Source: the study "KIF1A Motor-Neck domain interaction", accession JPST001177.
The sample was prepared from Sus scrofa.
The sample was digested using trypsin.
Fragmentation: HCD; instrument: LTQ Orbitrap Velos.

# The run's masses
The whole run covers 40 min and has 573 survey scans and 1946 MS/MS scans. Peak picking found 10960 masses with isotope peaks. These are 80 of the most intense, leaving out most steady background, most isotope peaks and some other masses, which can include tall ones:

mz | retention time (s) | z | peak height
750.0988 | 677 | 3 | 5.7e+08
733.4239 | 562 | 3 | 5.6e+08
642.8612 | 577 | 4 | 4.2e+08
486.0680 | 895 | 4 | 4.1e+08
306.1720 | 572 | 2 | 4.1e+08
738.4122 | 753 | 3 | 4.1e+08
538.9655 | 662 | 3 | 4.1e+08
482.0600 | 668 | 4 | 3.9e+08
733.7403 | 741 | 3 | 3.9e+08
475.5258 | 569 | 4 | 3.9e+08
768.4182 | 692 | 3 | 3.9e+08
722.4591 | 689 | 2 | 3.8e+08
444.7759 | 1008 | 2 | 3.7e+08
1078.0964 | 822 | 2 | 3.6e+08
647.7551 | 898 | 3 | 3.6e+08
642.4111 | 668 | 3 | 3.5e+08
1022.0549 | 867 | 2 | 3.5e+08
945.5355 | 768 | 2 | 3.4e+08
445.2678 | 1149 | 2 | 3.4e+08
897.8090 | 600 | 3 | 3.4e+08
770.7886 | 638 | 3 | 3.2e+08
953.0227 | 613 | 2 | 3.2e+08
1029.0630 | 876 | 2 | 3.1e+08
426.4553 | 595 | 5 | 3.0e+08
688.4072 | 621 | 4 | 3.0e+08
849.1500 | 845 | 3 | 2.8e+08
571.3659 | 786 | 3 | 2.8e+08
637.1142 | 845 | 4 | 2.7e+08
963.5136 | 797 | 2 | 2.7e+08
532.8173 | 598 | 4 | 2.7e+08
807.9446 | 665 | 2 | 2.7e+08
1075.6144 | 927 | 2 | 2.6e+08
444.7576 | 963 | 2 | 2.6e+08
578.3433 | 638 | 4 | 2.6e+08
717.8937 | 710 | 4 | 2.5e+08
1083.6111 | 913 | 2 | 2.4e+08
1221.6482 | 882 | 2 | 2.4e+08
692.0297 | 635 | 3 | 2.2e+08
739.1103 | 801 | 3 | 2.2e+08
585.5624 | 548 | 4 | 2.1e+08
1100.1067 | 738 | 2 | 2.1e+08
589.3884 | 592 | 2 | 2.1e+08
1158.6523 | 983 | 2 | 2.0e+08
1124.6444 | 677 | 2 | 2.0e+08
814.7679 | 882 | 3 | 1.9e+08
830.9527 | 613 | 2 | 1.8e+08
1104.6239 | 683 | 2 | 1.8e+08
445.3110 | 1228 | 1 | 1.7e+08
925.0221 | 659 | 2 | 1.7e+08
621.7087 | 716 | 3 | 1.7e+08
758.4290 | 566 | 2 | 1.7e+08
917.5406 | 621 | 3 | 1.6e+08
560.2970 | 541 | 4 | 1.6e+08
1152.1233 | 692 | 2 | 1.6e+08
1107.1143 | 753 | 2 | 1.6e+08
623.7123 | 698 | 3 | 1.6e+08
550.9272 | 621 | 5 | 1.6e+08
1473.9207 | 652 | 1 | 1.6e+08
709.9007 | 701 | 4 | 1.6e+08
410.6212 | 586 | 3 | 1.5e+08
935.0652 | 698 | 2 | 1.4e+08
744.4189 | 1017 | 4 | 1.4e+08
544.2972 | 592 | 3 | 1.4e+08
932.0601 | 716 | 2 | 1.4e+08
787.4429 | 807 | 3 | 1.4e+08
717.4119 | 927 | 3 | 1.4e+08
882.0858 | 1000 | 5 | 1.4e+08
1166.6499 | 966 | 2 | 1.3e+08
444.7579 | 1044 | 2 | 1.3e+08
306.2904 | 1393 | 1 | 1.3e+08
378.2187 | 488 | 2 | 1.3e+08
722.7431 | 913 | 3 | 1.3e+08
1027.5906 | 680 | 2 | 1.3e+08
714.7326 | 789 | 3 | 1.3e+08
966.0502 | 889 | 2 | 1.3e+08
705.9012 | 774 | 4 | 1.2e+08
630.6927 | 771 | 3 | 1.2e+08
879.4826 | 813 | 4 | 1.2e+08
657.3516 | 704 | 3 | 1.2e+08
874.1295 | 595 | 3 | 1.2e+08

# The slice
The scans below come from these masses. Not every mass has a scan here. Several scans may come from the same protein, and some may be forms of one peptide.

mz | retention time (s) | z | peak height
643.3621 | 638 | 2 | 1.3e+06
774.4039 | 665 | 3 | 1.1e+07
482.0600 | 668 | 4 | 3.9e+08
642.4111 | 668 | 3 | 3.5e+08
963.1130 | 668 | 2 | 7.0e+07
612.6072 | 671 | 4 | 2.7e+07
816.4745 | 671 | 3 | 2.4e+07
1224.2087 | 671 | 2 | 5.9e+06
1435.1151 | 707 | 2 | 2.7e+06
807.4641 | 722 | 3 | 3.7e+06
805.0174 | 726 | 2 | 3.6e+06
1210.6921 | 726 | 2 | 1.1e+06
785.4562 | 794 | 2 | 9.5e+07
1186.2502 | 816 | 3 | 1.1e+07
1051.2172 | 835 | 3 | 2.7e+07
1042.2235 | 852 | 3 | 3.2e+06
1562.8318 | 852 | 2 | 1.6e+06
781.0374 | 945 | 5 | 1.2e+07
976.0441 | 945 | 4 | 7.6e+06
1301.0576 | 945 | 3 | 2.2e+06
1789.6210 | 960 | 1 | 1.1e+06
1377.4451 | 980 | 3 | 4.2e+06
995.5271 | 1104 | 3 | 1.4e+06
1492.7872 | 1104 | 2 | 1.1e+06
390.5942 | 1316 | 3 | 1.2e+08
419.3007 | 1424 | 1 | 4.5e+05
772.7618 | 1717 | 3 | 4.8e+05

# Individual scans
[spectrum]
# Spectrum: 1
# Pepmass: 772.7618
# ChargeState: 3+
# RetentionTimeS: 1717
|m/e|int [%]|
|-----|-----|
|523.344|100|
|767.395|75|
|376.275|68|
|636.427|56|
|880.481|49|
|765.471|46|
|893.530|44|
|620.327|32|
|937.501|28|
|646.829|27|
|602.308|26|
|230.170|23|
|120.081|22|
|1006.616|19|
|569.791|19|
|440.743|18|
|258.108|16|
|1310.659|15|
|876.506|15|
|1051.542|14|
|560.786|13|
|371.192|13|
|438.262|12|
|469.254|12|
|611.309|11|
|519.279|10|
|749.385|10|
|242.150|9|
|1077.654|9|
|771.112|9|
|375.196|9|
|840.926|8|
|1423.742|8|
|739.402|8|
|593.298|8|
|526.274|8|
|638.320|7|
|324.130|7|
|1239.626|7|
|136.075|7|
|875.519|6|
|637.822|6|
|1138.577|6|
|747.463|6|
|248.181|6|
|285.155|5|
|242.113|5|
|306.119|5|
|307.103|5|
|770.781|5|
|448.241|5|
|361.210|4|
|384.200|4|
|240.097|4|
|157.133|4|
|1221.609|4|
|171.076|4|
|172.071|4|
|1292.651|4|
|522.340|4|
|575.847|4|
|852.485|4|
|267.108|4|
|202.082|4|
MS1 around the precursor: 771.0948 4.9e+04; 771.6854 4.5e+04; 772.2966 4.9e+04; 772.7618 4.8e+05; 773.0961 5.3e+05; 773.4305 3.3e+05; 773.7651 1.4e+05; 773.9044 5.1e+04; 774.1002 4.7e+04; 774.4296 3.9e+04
Fragment assignments: no assignments
Sequences that fit: none found

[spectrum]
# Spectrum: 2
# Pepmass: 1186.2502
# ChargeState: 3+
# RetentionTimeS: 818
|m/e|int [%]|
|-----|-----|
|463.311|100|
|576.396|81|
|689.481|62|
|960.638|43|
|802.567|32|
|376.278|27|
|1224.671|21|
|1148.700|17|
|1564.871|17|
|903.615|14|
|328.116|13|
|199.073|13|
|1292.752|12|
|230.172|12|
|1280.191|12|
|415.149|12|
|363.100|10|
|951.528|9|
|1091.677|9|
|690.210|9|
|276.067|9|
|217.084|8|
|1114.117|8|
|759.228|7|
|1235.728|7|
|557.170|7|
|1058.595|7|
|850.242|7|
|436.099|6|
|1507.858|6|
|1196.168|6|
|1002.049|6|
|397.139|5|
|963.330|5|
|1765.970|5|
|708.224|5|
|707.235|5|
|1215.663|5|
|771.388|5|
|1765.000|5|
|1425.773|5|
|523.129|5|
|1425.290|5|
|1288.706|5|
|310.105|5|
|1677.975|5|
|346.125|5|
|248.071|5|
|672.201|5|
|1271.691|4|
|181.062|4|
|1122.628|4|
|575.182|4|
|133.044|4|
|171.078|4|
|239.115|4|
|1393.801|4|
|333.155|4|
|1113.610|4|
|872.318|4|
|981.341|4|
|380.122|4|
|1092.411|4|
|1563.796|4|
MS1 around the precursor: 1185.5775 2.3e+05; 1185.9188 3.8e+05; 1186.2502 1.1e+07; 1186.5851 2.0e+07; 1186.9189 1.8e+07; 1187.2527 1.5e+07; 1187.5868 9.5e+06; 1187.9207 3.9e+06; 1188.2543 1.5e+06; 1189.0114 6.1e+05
Fragment assignments: no assignments
Sequences that fit: not identified

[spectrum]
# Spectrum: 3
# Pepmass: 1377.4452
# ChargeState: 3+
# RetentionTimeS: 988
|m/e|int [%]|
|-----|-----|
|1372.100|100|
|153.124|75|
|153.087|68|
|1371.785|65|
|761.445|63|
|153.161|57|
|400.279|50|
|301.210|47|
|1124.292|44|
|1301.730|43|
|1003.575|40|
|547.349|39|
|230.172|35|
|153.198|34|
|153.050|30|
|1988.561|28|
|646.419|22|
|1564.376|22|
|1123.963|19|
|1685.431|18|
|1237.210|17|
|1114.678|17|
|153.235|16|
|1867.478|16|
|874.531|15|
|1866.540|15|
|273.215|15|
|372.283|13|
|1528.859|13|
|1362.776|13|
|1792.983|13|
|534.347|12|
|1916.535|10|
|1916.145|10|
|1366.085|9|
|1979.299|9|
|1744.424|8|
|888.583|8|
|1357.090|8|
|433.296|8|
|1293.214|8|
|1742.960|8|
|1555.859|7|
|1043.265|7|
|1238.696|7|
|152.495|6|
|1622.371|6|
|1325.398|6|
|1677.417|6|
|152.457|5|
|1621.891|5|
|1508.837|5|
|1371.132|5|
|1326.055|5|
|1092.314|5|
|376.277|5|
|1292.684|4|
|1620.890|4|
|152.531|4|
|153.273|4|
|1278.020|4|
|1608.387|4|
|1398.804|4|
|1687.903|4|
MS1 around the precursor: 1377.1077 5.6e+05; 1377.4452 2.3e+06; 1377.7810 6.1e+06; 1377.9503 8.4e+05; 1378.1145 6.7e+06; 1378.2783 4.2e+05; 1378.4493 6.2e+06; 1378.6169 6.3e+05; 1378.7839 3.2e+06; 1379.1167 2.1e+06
Fragment assignments:
- 376.277: y1 +K[TMT6plex]
- 433.296: y2 +G
- 534.347: y3 +T
- 888.583: y6 +QLI
- 1114.678: y8 +PE
- 1398.804: y10 +FH
- 1237.210: y19++
- 1301.730: y20++ +E
- 1564.376: y25++
- 1685.431: y27++ +LE
- 1742.960: y28++ +D
- 301.210: b1 +[TMT6plex]-A
- 400.279: b2 +V
- 547.349: b3 +F
- 646.419: b4 +V
- 761.445: b5 +D
- 874.531: b6 +L
- 1003.575: b7 +E
- 1528.859: b12
- 1508.837: b24++
- 1293.214: y20-NH3++
- 1555.859: y25-NH3++
- 273.215: a1
- 372.283: a2
- 230.172: cleaved tag
Sequences that fit: {"[TMT6plex]-AVFVDLEPTVIDEVRTGTYRQLFHPEQLITGK[TMT6plex]": 0.90}
From: Tubulin alpha-1B chain (TUBA1B, Q2XVP4) (or a close relative)

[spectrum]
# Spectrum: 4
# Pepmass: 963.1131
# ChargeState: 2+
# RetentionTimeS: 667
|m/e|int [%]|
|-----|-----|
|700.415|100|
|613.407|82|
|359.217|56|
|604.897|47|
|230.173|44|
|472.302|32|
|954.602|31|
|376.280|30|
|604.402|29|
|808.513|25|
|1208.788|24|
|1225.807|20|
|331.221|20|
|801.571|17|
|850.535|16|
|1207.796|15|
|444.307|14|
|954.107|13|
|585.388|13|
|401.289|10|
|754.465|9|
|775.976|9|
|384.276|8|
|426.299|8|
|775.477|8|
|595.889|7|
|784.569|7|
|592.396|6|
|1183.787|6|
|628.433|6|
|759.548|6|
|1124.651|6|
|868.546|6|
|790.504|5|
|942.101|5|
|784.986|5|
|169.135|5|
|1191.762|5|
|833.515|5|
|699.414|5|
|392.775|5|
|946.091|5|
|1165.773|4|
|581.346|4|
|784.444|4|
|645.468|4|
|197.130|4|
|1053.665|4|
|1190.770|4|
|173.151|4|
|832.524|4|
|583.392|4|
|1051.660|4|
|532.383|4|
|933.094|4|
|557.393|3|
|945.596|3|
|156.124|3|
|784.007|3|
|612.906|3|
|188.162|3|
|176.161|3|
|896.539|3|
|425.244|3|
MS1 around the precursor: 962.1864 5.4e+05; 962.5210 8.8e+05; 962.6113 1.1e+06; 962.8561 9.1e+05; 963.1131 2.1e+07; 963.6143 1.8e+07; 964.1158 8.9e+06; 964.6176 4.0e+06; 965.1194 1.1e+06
Fragment assignments:
- 376.280: y1 +K[TMT6plex]
- 532.383: y2 +R
- 645.468: y3 +I
- 801.571: y4 +R
- 1225.807: y8
- 613.407: y8++
- 784.007: y11++ +IID
- 359.217: b1 +[TMT6plex]-E
- 472.302: b2 +I
- 585.388: b3 +I
- 700.415: b4 +D
- 896.539: b6 +PV
- 1124.651: b8 +LD
- 775.477: b11++ +RIR
- 1207.796: y8-H2O
- 1208.788: y8-NH3
- 604.402: y8-H2O++
- 604.897: y8-NH3++
- 331.221: a1
- 444.307: a2
- 557.393: a3
- 868.546: a6
- 954.107: prec-H2O++
- 954.602: prec-NH3++
- 169.135: int(PV-CO)
- 197.130: int(PV)
- 425.244: int(IDPV)
- 426.299: int(RIR)
- 581.346: int(PVLDR)
- 230.173: cleaved tag
- 775.976: b11++ M+1
Sequences that fit: {"[TMT6plex]-EIIDPVLDRIRK[TMT6plex]": 0.99}
From: a variant or close relative of Tubulin alpha-1B chain (TUBA1B, Q2XVP4)

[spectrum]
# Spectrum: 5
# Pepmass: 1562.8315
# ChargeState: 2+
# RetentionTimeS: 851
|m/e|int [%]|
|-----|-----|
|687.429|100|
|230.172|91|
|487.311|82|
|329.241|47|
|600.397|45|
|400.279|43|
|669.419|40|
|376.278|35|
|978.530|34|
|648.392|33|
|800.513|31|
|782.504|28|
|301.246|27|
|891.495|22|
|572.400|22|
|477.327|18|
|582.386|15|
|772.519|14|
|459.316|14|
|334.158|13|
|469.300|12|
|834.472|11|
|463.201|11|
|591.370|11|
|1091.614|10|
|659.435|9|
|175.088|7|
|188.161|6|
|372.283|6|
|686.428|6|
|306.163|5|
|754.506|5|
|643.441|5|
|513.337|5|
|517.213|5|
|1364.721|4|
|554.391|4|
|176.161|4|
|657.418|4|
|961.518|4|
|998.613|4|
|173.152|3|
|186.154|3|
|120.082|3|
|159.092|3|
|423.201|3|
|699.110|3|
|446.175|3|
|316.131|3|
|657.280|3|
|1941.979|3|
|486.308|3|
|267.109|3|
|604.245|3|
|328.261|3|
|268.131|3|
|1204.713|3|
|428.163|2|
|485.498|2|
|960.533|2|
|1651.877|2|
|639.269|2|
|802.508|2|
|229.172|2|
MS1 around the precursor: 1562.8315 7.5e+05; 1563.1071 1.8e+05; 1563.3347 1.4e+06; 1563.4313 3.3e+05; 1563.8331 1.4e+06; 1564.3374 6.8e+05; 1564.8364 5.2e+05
Fragment assignments:
- 376.278: y1 +K[TMT6plex]
- 477.327: y2 +T
- 591.370: y3 +N
- 648.392: y4 +G
- 834.472: y5 +W
- 891.495: y6 +G
- 978.530: y7 +S
- 1091.614: y8 +I
- 1364.721: y10 +C[Carbamidomethyl]L
- 329.241: b1 +[TMT6plex]-V
- 400.279: b2 +A
- 487.311: b3 +S
- 600.397: b4 +I
- 687.429: b5 +S
- 800.513: b6 +L
- 998.613: b8 +PT
- 469.300: b3-H2O
- 582.386: b4-H2O
- 669.419: b5-H2O
- 782.504: b6-H2O
- 301.246: a1
- 372.283: a2
- 459.316: a3
- 572.400: a4
- 659.435: a5
- 772.519: a6
- 446.175: int(PTSC[Carbamidomethyl])
- 517.213: int(PTSC[Carbamidomethyl]A)
- 604.245: int(PTSC[Carbamidomethyl]AS)
- 159.092: imm(W)
- 230.172: cleaved tag
Sequences that fit: {"[TMT6plex]-VASISLPTSC[Carbamidomethyl]ASAGTQC[Carbamidomethyl]LISGWGNTK[TMT6plex]": 0.99}
From: Serine protease 1 (PRSS1, P00760, Bos taurus), a common contaminant

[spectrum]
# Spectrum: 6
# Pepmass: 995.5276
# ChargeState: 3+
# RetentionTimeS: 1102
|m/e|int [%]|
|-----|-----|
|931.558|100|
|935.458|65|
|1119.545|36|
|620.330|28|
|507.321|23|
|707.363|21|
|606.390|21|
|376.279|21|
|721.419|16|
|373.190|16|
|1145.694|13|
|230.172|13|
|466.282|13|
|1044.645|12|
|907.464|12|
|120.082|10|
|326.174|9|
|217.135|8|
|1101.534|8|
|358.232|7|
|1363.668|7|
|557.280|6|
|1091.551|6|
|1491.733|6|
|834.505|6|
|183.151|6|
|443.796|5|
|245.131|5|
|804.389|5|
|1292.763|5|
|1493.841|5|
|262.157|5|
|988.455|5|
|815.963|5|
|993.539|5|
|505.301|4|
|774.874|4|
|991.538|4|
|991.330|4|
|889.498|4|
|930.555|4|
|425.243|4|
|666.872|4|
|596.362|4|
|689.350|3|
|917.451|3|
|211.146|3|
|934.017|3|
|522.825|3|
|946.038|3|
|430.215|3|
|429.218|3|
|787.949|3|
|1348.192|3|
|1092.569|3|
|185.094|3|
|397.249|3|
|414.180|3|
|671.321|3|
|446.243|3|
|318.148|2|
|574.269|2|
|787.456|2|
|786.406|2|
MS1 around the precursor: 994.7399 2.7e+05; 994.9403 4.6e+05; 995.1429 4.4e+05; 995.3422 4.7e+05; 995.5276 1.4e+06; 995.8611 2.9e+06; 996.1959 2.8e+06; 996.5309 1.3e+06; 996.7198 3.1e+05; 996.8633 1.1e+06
Fragment assignments:
- 376.279: y1 +K[TMT6plex]
- 507.321: y2 +M
- 606.390: y3 +V
- 721.419: y4 +D
- 834.505: y5 +L
- 931.558: y6 +P
- 466.282: y6++
- 1044.645: y7 +L
- 522.825: y7++
- 1145.694: y8 +T
- 1292.763: y9 +F
- 1493.841: y12 +GGS
- 358.232: b1 +[TMT6plex]-Q
- 505.301: b2 +F
- 620.330: b3 +D
- 707.363: b4 +S
- 935.458: b6 +PM
- 1119.545: b8 +PS
- 1363.668: b10 +PF
- 1491.733: b11 +Q
- 689.350: b4-H2O
- 786.406: b5-H2O
- 917.451: b6-H2O
- 1101.534: b8-H2O
- 907.464: a6
- 1091.551: a8
- 183.151: int(LP-CO)
- 185.094: int(SP)
- 211.146: int(LP)
- 217.135: int(PF-CO)
- 245.131: int(PF)
- 326.174: int(PLD)
- 373.190: int(PFQ)
- 425.243: int(PLDV)
- 429.218: int(PSPF)
- 430.215: int(PFQG)
- 557.280: int(PSPFQ)
- 574.269: int(PFQGGS)
- 120.082: imm(F)
- 230.172: cleaved tag
Sequences that fit: {"[TMT6plex]-QFDSPMPSPFQGGSFTLPLDVMK[TMT6plex]": 0.99}
From: Microtubule-associated protein (MAP2, A0A4X1UX15)

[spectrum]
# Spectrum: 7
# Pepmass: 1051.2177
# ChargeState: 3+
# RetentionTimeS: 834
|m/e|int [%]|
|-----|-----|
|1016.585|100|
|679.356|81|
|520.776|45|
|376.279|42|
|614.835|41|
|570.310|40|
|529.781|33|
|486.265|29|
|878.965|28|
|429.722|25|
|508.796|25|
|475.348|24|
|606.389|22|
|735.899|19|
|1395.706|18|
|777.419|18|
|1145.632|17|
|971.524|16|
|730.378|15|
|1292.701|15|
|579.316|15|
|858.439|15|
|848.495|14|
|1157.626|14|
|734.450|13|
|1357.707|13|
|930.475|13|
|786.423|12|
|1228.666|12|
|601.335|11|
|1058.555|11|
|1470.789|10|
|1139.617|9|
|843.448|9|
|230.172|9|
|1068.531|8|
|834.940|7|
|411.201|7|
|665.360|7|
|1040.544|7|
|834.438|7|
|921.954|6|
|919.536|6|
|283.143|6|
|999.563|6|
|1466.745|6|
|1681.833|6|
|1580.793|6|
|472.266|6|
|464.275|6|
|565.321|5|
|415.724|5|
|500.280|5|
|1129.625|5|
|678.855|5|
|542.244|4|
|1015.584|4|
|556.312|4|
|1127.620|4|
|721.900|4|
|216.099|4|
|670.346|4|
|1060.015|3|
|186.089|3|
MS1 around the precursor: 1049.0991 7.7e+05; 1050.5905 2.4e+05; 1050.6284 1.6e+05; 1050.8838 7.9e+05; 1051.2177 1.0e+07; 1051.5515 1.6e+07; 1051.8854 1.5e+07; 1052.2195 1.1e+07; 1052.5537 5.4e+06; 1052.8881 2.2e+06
Fragment assignments: no assignments
Sequences that fit: no confident match

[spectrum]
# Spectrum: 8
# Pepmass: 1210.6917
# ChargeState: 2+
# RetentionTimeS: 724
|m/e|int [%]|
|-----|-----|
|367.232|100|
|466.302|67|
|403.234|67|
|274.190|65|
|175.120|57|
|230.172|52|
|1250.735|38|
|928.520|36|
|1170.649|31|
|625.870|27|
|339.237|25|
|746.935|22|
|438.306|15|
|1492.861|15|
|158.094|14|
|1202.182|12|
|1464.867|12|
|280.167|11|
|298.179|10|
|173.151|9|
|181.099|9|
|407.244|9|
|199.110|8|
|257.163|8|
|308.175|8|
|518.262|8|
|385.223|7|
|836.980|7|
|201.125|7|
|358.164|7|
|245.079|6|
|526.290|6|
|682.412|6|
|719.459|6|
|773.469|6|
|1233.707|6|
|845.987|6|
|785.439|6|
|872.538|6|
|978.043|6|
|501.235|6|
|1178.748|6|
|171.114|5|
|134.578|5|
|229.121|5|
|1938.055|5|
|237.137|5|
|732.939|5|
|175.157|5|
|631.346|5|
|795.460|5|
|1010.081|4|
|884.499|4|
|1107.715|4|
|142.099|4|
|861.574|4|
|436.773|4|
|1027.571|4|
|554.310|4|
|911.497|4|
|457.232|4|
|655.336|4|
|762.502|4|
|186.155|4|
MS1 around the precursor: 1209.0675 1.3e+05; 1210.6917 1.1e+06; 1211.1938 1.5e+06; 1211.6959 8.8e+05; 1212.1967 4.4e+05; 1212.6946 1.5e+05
Fragment assignments:
- 175.120: y1 +R
- 274.190: y2 +V
- 403.234: y3 +E
- 518.262: y4 +D
- 631.346: y5 +I
- 928.520: y8 +PTV
- 1170.649: y10 +LE
- 978.043: y17++
- 1027.571: y18++ +V
- 367.232: b1 +[TMT6plex]-H
- 466.302: b2 +V
- 719.459: b4 +PR
- 1250.735: b9
- 625.870: b9++
- 682.412: b10++ +L
- 1492.861: b11 +E
- 746.935: b11++
- 795.460: b12++ +P
- 845.987: b13++ +T
- 158.094: y1-NH3
- 257.163: y2-NH3
- 385.223: y3-H2O
- 501.235: y4-NH3
- 911.497: y8-NH3
- 1938.055: y17-NH3
- 773.469: b5-NH3
- 872.538: b6-NH3
- 1233.707: b9-NH3
- 836.980: b13-H2O++
- 339.237: a1
- 438.306: a2
- 1464.867: a11
- 1202.182: prec-NH3++
- 171.114: int(AV)
- 181.099: int(PT-H2O)
- 199.110: int(PT)
- 201.125: int(TV)
- 229.121: int(DL)
- 245.079: int(DE)
- 280.167: int(PTV-H2O)
- 298.179: int(PTV)
- 358.164: int(DLE)
- 457.232: int(VDLE)
- 526.290: int(PTVID)
- 655.336: int(PTVIDE)
- 230.172: cleaved tag
Sequences that fit: {"[TMT6plex]-HVPRAVFVDLEPTVIDEVR": 0.99}
From: Tubulin alpha-1B chain (TUBA1B, Q2XVP4) (or a close relative)

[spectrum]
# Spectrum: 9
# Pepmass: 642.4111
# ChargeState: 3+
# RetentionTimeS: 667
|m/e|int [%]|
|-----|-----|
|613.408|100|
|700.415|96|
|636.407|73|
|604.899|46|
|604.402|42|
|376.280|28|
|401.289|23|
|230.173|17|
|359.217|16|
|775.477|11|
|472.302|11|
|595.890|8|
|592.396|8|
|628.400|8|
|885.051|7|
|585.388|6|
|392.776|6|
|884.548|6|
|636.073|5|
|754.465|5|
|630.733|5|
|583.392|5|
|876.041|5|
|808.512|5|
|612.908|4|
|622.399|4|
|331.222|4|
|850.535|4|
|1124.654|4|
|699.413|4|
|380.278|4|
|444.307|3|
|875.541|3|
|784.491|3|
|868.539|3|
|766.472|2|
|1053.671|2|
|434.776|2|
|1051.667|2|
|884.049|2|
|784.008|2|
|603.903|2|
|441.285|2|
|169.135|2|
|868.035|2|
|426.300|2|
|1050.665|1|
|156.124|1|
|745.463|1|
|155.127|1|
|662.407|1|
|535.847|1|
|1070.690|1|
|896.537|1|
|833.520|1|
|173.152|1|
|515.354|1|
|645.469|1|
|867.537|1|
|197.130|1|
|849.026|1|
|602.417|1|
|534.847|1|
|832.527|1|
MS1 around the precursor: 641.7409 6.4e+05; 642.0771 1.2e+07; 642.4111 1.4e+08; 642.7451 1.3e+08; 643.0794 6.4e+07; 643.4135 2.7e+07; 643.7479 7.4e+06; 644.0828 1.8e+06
The same neutral mass as scan 4, in a different charge state and at about the same time. The peaks in common include scan 4's b4, b6, b8, b11++, y1, y3, y8++ and y11++.
Fragment assignments:
- 376.280: y1 +K[TMT6plex]
- 645.469: y3 +IR
- 401.289: y4++ +R
- 613.408: y8++
- 784.008: y11++ +IID
- 359.217: b1 +[TMT6plex]-E
- 472.302: b2 +I
- 585.388: b3 +I
- 700.415: b4 +D
- 896.537: b6 +PV
- 1124.654: b8 +LD
- 775.477: b11++ +RIR
- 515.354: y2-NH3
- 392.776: y4-NH3++
- 604.402: y8-H2O++
- 604.899: y8-NH3++
- 662.407: y9-NH3++
- 766.472: b11-H2O++
- 331.222: a1
- 444.307: a2
- 868.539: a6
- 636.407: prec-H2O+++
- 169.135: int(PV-CO)
- 197.130: int(PV)
- 426.300: int(RIR)
- 230.173: cleaved tag
Sequences that fit: {"[TMT6plex]-EIIDPVLDRIRK[TMT6plex]": 0.99}
From: a variant or close relative of Tubulin alpha-1B chain (TUBA1B, Q2XVP4)

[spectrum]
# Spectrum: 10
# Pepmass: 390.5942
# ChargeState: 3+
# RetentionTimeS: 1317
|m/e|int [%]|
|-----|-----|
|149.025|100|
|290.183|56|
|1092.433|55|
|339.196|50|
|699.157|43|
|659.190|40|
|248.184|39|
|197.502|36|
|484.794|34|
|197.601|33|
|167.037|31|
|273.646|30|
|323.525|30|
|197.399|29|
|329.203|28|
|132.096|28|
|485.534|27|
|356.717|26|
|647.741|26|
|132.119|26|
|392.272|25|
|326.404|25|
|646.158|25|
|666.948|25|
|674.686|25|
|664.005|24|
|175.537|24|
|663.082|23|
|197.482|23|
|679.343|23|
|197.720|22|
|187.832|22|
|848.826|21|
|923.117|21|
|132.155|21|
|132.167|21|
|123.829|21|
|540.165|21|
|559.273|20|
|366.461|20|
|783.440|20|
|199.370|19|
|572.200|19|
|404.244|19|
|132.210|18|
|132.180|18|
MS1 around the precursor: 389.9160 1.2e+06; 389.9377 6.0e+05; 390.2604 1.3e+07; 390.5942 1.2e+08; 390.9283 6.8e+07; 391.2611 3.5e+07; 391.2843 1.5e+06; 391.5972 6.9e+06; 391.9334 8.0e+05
Fragment assignments: no assignments
Sequences that fit: unidentified

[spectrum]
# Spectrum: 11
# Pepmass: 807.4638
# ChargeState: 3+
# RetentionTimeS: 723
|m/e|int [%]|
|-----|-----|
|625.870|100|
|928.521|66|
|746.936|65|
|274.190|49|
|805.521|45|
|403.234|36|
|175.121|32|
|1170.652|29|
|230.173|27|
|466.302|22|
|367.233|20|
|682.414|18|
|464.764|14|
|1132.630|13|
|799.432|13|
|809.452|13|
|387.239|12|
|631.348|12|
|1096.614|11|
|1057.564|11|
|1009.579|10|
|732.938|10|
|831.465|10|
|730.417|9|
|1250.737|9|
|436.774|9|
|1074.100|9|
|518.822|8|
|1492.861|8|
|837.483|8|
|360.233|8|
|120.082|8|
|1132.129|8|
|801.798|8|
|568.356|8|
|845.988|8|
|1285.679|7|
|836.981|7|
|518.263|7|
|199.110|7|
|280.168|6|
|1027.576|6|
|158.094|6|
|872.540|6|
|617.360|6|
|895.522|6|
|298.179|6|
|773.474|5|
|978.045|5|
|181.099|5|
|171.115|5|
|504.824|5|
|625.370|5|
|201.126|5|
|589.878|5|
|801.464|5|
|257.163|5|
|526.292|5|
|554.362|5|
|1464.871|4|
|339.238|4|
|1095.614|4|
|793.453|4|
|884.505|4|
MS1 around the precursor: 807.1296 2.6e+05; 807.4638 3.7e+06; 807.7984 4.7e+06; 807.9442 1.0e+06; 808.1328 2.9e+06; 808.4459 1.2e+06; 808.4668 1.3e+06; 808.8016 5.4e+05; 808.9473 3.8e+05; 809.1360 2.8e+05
Same neutral mass as scan 8, at another charge and at about the same time. Recurring here: scan 8's y2, y3, y4, y5, y8, y10, y17++ and y18++.
Fragment assignments:
- 175.121: y1 +R
- 274.190: y2 +V
- 403.234: y3 +E
- 518.263: y4 +D
- 631.348: y5 +I
- 730.417: y6 +V
- 831.465: y7 +T
- 928.521: y8 +P
- 464.764: y8++
- 1057.564: y9 +E
- 1170.652: y10 +L
- 1285.679: y11 +D
- 978.045: y17++
- 1027.576: y18++ +V
- 367.233: b1 +[TMT6plex]-H
- 466.302: b2 +V
- 360.233: b4++ +PR
- 518.822: b7++ +AVF
- 568.356: b8++ +V
- 1250.737: b9 +D
- 625.870: b9++
- 682.414: b10++ +L
- 1492.861: b11 +E
- 746.936: b11++
- 845.988: b13++ +PT
- 895.522: b14++ +V
- 1009.579: b16++ +ID
- 1074.100: b17++ +E
- 158.094: y1-NH3
- 257.163: y2-NH3
- 773.474: b5-NH3
- 387.239: b5-NH3++
- 872.540: b6-NH3
- 436.774: b6-NH3++
- 617.360: b9-NH3++
- 836.981: b13-H2O++
- 339.238: a1
- 1464.871: a11
- 801.464: prec-H2O+++
- 171.115: int(AV)
- 181.099: int(PT-H2O)
- 199.110: int(PT)
- 201.126: int(TV)
- 280.168: int(PTV-H2O)
- 298.179: int(PTV)
- 526.292: int(PTVID)
- 120.082: imm(F)
- 230.173: cleaved tag
- 801.798: prec-H2O+++ M+1
- 837.483: b13-H2O++ M+1
Sequences that fit: {"[TMT6plex]-HVPRAVFVDLEPTVIDEVR": 0.99}
From: Tubulin alpha-1B chain (TUBA1B, Q2XVP4) (or a close relative)

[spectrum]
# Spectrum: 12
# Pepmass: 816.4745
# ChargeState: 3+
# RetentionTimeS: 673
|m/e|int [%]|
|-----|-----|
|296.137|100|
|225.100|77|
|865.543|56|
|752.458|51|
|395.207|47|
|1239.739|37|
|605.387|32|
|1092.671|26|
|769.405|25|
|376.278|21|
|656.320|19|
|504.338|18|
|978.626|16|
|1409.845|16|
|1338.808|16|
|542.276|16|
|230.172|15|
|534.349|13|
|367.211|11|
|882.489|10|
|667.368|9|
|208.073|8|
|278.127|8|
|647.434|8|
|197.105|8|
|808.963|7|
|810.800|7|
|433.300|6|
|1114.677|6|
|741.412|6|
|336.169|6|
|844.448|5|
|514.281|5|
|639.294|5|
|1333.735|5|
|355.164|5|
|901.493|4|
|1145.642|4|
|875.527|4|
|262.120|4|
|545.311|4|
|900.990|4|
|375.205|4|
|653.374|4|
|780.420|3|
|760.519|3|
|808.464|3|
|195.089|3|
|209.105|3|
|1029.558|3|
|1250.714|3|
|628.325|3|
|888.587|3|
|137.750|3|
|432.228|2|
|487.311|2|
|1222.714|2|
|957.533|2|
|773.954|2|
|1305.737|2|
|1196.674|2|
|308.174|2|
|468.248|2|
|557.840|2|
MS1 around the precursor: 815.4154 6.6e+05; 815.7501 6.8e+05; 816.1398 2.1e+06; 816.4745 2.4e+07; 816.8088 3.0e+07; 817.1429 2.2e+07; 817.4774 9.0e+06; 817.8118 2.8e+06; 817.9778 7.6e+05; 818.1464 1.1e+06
Relative to scan 3, this peptide measures about 1682.91 Da lighter. The peaks in common include scan 3's y1, y2, y3, y6 and y8. Shifted by that mass, divided by the ion's charge: scan 3's b24++ to 667.368 (b9++ here).
Fragment assignments:
- 376.278: y1 +K[TMT6plex]
- 433.300: y2 +G
- 534.349: y3 +T
- 647.434: y4 +I
- 760.519: y5 +L
- 888.587: y6 +Q
- 1114.677: y8 +PE
- 557.840: y8++
- 808.464: b5
- 1196.674: b8 +QLF
- 1333.735: b9 +H
- 667.368: b9++
- 780.420: b11++ +PE
- 844.448: b12++ +Q
- 900.990: b13++ +L
- 957.533: b14++ +I
- 1305.737: a9
- 810.800: prec-NH3+++
- 230.172: cleaved tag
- 901.493: b13++ M+1
Sequences that fit: {"[TMT6plex]-TGTYRQLFHPEQLITGK[TMT6plex]": 0.90}
From: Tubulin alpha-1B chain (TUBA1B, Q2XVP4) (or a close relative)

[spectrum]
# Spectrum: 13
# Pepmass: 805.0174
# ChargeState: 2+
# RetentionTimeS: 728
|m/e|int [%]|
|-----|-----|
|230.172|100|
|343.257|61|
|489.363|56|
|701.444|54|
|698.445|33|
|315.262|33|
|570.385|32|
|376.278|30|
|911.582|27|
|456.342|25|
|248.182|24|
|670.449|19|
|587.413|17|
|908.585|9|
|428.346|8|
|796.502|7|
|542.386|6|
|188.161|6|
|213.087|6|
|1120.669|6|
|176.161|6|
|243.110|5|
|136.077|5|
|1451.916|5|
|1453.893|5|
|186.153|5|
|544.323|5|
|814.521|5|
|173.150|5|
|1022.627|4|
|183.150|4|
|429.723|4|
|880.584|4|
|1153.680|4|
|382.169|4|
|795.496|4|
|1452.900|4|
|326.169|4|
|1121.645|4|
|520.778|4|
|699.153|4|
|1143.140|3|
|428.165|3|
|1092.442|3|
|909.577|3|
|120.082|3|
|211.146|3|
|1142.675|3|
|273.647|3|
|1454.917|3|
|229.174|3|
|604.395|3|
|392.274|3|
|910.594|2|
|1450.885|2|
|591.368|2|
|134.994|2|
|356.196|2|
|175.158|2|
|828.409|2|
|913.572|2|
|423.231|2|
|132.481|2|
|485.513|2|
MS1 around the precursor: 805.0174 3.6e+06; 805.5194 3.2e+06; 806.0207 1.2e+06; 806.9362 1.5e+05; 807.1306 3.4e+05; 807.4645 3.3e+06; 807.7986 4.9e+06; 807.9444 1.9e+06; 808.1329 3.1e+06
Fragment assignments:
- 376.278: y1 +K[TMT6plex]
- 489.363: y2 +L
- 604.395: y3 +D
- 701.444: y4 +P
- 814.521: y5 +L
- 911.582: y6 +P
- 1153.680: y8 +NQ
- 343.257: b1 +[TMT6plex]-L
- 456.342: b2 +I
- 570.385: b3 +N
- 698.445: b4 +Q
- 795.496: b5 +P
- 908.585: b6 +L
- 1120.669: b8 +PD
- 315.262: a1
- 428.346: a2
- 542.386: a3
- 670.449: a4
- 880.584: a6
- 796.502: prec-NH3++
- 183.150: int(PL-CO)
- 211.146: int(PL)
- 213.087: int(PD)
- 243.110: int(NQ)
- 356.196: int(INQ)
- 230.172: cleaved tag
Sequences that fit: {"[TMT6plex]-LINQPLPDLK[TMT6plex]": 0.99}
From: Microtubule-associated protein (MAP2, A0A4X1UX15)

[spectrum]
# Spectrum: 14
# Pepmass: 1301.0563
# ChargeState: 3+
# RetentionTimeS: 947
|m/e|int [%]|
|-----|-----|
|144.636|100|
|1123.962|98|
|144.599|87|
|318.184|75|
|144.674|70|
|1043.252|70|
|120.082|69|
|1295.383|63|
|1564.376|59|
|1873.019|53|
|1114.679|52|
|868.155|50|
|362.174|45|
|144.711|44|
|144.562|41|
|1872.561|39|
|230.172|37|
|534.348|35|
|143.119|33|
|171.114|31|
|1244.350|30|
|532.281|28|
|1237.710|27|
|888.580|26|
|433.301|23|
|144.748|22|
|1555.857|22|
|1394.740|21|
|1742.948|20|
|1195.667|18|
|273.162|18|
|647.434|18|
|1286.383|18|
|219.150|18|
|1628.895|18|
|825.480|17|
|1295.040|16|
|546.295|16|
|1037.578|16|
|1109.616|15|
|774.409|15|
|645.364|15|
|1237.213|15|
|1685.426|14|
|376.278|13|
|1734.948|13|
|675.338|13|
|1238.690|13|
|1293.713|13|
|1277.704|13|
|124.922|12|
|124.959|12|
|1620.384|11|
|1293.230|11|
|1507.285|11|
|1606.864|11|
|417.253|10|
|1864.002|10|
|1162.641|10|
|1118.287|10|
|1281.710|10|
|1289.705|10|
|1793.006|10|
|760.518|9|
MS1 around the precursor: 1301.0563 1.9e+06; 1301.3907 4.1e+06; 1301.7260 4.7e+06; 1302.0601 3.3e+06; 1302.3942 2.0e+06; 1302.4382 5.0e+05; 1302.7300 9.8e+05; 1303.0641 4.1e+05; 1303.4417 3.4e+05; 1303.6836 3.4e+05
Against scan 3, the neutral mass is about 229.17 Da lighter. The peaks in common include that scan's y2, y3, y6, y8, y19++, y25++, y27++ and y28++. Shifted by that mass: scan 3's b2 to 171.114, b3 to 318.184, b4 to 417.253, b5 to 532.281, b6 to 645.364.
Fragment assignments:
- 376.278: y1 +K[TMT6plex]
- 433.301: y2 +G
- 534.348: y3 +T
- 647.434: y4 +I
- 760.518: y5 +L
- 888.580: y6 +Q
- 1114.679: y8 +PE
- 1109.616: y17++
- 1237.213: y19++ +VR
- 1564.376: y25++
- 1628.895: y26++ +E
- 1685.426: y27++ +L
- 1742.948: y28++ +D
- 1244.350: y30+++ +FV
- 171.114: b2 +AV
- 318.184: b3 +F
- 417.253: b4 +V
- 532.281: b5 +D
- 645.364: b6 +L
- 774.409: b7 +E
- 1507.285: b26++
- 1555.857: y25-NH3++
- 1620.384: y26-NH3++
- 143.119: a2
- 1295.040: prec-H2O+++
- 1295.383: prec-NH3+++
- 362.174: int(FVD)
- 120.082: imm(F)
- 230.172: cleaved tag
- 1237.710: y19++ M+1
Sequences that fit: {"AVFVDLEPTVIDEVRTGTYRQLFHPEQLITGK[TMT6plex]": 0.90}
From: Tubulin alpha-1B chain (TUBA1B, Q2XVP4) (or a close relative)

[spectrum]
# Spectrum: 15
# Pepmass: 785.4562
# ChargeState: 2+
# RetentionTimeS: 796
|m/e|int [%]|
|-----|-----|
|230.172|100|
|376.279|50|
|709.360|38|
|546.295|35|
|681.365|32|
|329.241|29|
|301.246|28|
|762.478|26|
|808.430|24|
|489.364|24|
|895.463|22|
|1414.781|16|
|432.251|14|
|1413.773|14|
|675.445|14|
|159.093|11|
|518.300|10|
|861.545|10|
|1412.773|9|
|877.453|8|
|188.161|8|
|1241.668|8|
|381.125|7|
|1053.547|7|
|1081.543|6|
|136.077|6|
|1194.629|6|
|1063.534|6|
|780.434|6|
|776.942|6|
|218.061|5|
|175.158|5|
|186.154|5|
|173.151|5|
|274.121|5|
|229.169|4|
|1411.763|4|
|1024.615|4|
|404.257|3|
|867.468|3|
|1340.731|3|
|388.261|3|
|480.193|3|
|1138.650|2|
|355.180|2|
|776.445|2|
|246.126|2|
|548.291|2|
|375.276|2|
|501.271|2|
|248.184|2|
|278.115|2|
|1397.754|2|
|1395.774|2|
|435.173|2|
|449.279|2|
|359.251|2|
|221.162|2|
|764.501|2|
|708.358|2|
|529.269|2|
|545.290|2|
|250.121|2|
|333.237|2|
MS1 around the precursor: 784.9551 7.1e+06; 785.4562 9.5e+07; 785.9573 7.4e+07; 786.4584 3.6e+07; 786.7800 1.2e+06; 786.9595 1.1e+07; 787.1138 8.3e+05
Fragment assignments:
- 376.279: y1 +K[TMT6plex]
- 489.364: y2 +I
- 675.445: y3 +W
- 762.478: y4 +S
- 861.545: y5 +V
- 1024.615: y6 +Y
- 1138.650: y7 +N
- 1241.668: y8 +C
- 329.241: b1 +[TMT6plex]-V
- 432.251: b2 +C
- 546.295: b3 +N
- 709.360: b4 +Y
- 808.430: b5 +V
- 895.463: b6 +S
- 1081.543: b7 +W
- 1194.629: b8 +I
- 359.251: y1-NH3
- 529.269: b3-NH3
- 877.453: b6-H2O
- 1063.534: b7-H2O
- 301.246: a1
- 404.257: a2
- 518.300: a3
- 681.365: a4
- 780.434: a5
- 867.468: a6
- 1053.547: a7
- 776.445: prec-H2O++
- 776.942: prec-NH3++
- 218.061: int(CN)
- 246.126: int(SW-CO)
- 250.121: int(NY-CO)
- 274.121: int(SW)
- 278.115: int(NY)
- 381.125: int(CNY)
- 480.193: int(CNYV)
- 136.077: imm(Y)
- 159.093: imm(W)
- 230.172: cleaved tag
Sequences that fit: {"[TMT6plex]-VCNYVSWIK[TMT6plex]": 0.99}
From: Serine protease 1 (PRSS1, P00760, Bos taurus), a common contaminant

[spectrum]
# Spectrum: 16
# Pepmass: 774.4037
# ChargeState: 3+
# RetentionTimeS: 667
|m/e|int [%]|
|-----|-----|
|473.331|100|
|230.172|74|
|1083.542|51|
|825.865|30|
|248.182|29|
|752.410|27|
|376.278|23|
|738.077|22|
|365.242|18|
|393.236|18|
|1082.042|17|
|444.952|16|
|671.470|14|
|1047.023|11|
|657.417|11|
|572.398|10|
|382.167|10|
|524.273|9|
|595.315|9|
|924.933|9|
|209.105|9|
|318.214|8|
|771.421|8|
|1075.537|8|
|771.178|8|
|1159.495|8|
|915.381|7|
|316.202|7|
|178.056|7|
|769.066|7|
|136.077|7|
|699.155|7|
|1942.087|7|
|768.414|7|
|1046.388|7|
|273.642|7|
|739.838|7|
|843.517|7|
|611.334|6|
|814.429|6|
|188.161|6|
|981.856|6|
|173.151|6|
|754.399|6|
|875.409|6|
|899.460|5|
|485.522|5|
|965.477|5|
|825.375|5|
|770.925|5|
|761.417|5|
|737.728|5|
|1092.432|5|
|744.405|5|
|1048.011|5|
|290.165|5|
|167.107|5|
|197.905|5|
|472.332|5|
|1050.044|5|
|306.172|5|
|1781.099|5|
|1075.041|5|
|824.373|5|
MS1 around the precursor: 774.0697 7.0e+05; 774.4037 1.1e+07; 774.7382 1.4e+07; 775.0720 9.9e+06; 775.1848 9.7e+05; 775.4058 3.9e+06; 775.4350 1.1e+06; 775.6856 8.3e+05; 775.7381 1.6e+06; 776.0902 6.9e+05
Fragment assignments:
- 376.278: y1 +K[TMT6plex]
- 473.331: y2 +P
- 572.398: y3 +V
- 671.470: y4 +V
- 843.517: y6 +GD
- 899.460: y13++
- 393.236: b1 +[TMT6plex]-Y
- 524.273: b2 +M
- 595.315: b3 +A
- 915.381: b5 +C[Carbamidomethyl]C[Carbamidomethyl]
- 1159.495: b7 +ML
- 739.838: b9++ +YR
- 825.865: b11++ +GD
- 875.409: b12++ +V
- 924.933: b13++ +V
- 365.242: a1
- 136.077: imm(Y)
- 230.172: cleaved tag
Sequences that fit: {"[TMT6plex]-YMAC[Carbamidomethyl]C[Carbamidomethyl]MLYRGDVVPK[TMT6plex]": 0.99}
From: a variant or close relative of Tubulin alpha-1B chain (TUBA1B, Q2XVP4)

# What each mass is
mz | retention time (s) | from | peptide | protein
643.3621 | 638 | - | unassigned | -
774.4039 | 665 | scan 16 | [TMT6plex]-YMAC[Carbamidomethyl]C[Carbamidomethyl]MLYRGDVVPK[TMT6plex] | a variant or close relative of TUBA1B
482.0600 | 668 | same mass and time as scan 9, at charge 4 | [TMT6plex]-EIIDPVLDRIRK[TMT6plex] | a variant or close relative of TUBA1B
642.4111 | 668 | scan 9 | [TMT6plex]-EIIDPVLDRIRK[TMT6plex] | a variant or close relative of TUBA1B
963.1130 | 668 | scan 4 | [TMT6plex]-EIIDPVLDRIRK[TMT6plex] | a variant or close relative of TUBA1B
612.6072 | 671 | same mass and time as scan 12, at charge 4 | [TMT6plex]-TGTYRQLFHPEQLITGK[TMT6plex] | TUBA1B (or a close relative)
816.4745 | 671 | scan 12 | [TMT6plex]-TGTYRQLFHPEQLITGK[TMT6plex] | TUBA1B (or a close relative)
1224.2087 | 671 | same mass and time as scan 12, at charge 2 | [TMT6plex]-TGTYRQLFHPEQLITGK[TMT6plex] | TUBA1B (or a close relative)
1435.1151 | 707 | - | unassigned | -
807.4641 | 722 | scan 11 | [TMT6plex]-HVPRAVFVDLEPTVIDEVR | TUBA1B (or a close relative)
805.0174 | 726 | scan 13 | [TMT6plex]-LINQPLPDLK[TMT6plex] | MAP2
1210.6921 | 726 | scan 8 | [TMT6plex]-HVPRAVFVDLEPTVIDEVR | TUBA1B (or a close relative)
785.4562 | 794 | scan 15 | [TMT6plex]-VCNYVSWIK[TMT6plex] | PRSS1 of Bos taurus, a contaminant
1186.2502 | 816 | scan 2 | unassigned | -
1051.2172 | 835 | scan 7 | unassigned | -
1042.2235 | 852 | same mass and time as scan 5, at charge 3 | [TMT6plex]-VASISLPTSC[Carbamidomethyl]ASAGTQC[Carbamidomethyl]LISGWGNTK[TMT6plex] | PRSS1 of Bos taurus, a contaminant
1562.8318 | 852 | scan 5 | [TMT6plex]-VASISLPTSC[Carbamidomethyl]ASAGTQC[Carbamidomethyl]LISGWGNTK[TMT6plex] | PRSS1 of Bos taurus, a contaminant
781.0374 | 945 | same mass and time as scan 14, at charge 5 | AVFVDLEPTVIDEVRTGTYRQLFHPEQLITGK[TMT6plex] | TUBA1B (or a close relative)
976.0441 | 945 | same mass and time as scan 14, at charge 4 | AVFVDLEPTVIDEVRTGTYRQLFHPEQLITGK[TMT6plex] | TUBA1B (or a close relative)
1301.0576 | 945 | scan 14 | AVFVDLEPTVIDEVRTGTYRQLFHPEQLITGK[TMT6plex] | TUBA1B (or a close relative)
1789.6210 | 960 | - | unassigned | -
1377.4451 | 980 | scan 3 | [TMT6plex]-AVFVDLEPTVIDEVRTGTYRQLFHPEQLITGK[TMT6plex] | TUBA1B (or a close relative)
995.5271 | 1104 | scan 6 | [TMT6plex]-QFDSPMPSPFQGGSFTLPLDVMK[TMT6plex] | MAP2
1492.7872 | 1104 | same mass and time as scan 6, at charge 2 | [TMT6plex]-QFDSPMPSPFQGGSFTLPLDVMK[TMT6plex] | MAP2
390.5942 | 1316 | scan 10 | unassigned | -
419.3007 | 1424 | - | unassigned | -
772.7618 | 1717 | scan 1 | unassigned | -

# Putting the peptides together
- Scans 3, 4, 8, 9, 11, 12, 14 and 16: 5 peptides of Tubulin alpha-1B chain (TUBA1B, Q2XVP4) or of its close relatives.
- Scans 5 and 15: 2 peptides of Serine protease 1 (PRSS1, P00760, Bos taurus), a common contaminant. These scans cover residues 123-148 and 232-240 of its 246 residues.
- Scans 6 and 13: 2 peptides of Microtubule-associated protein (MAP2, A0A4X1UX15). These scans cover residues 470-492 and 1891-1900 of its 2087 residues.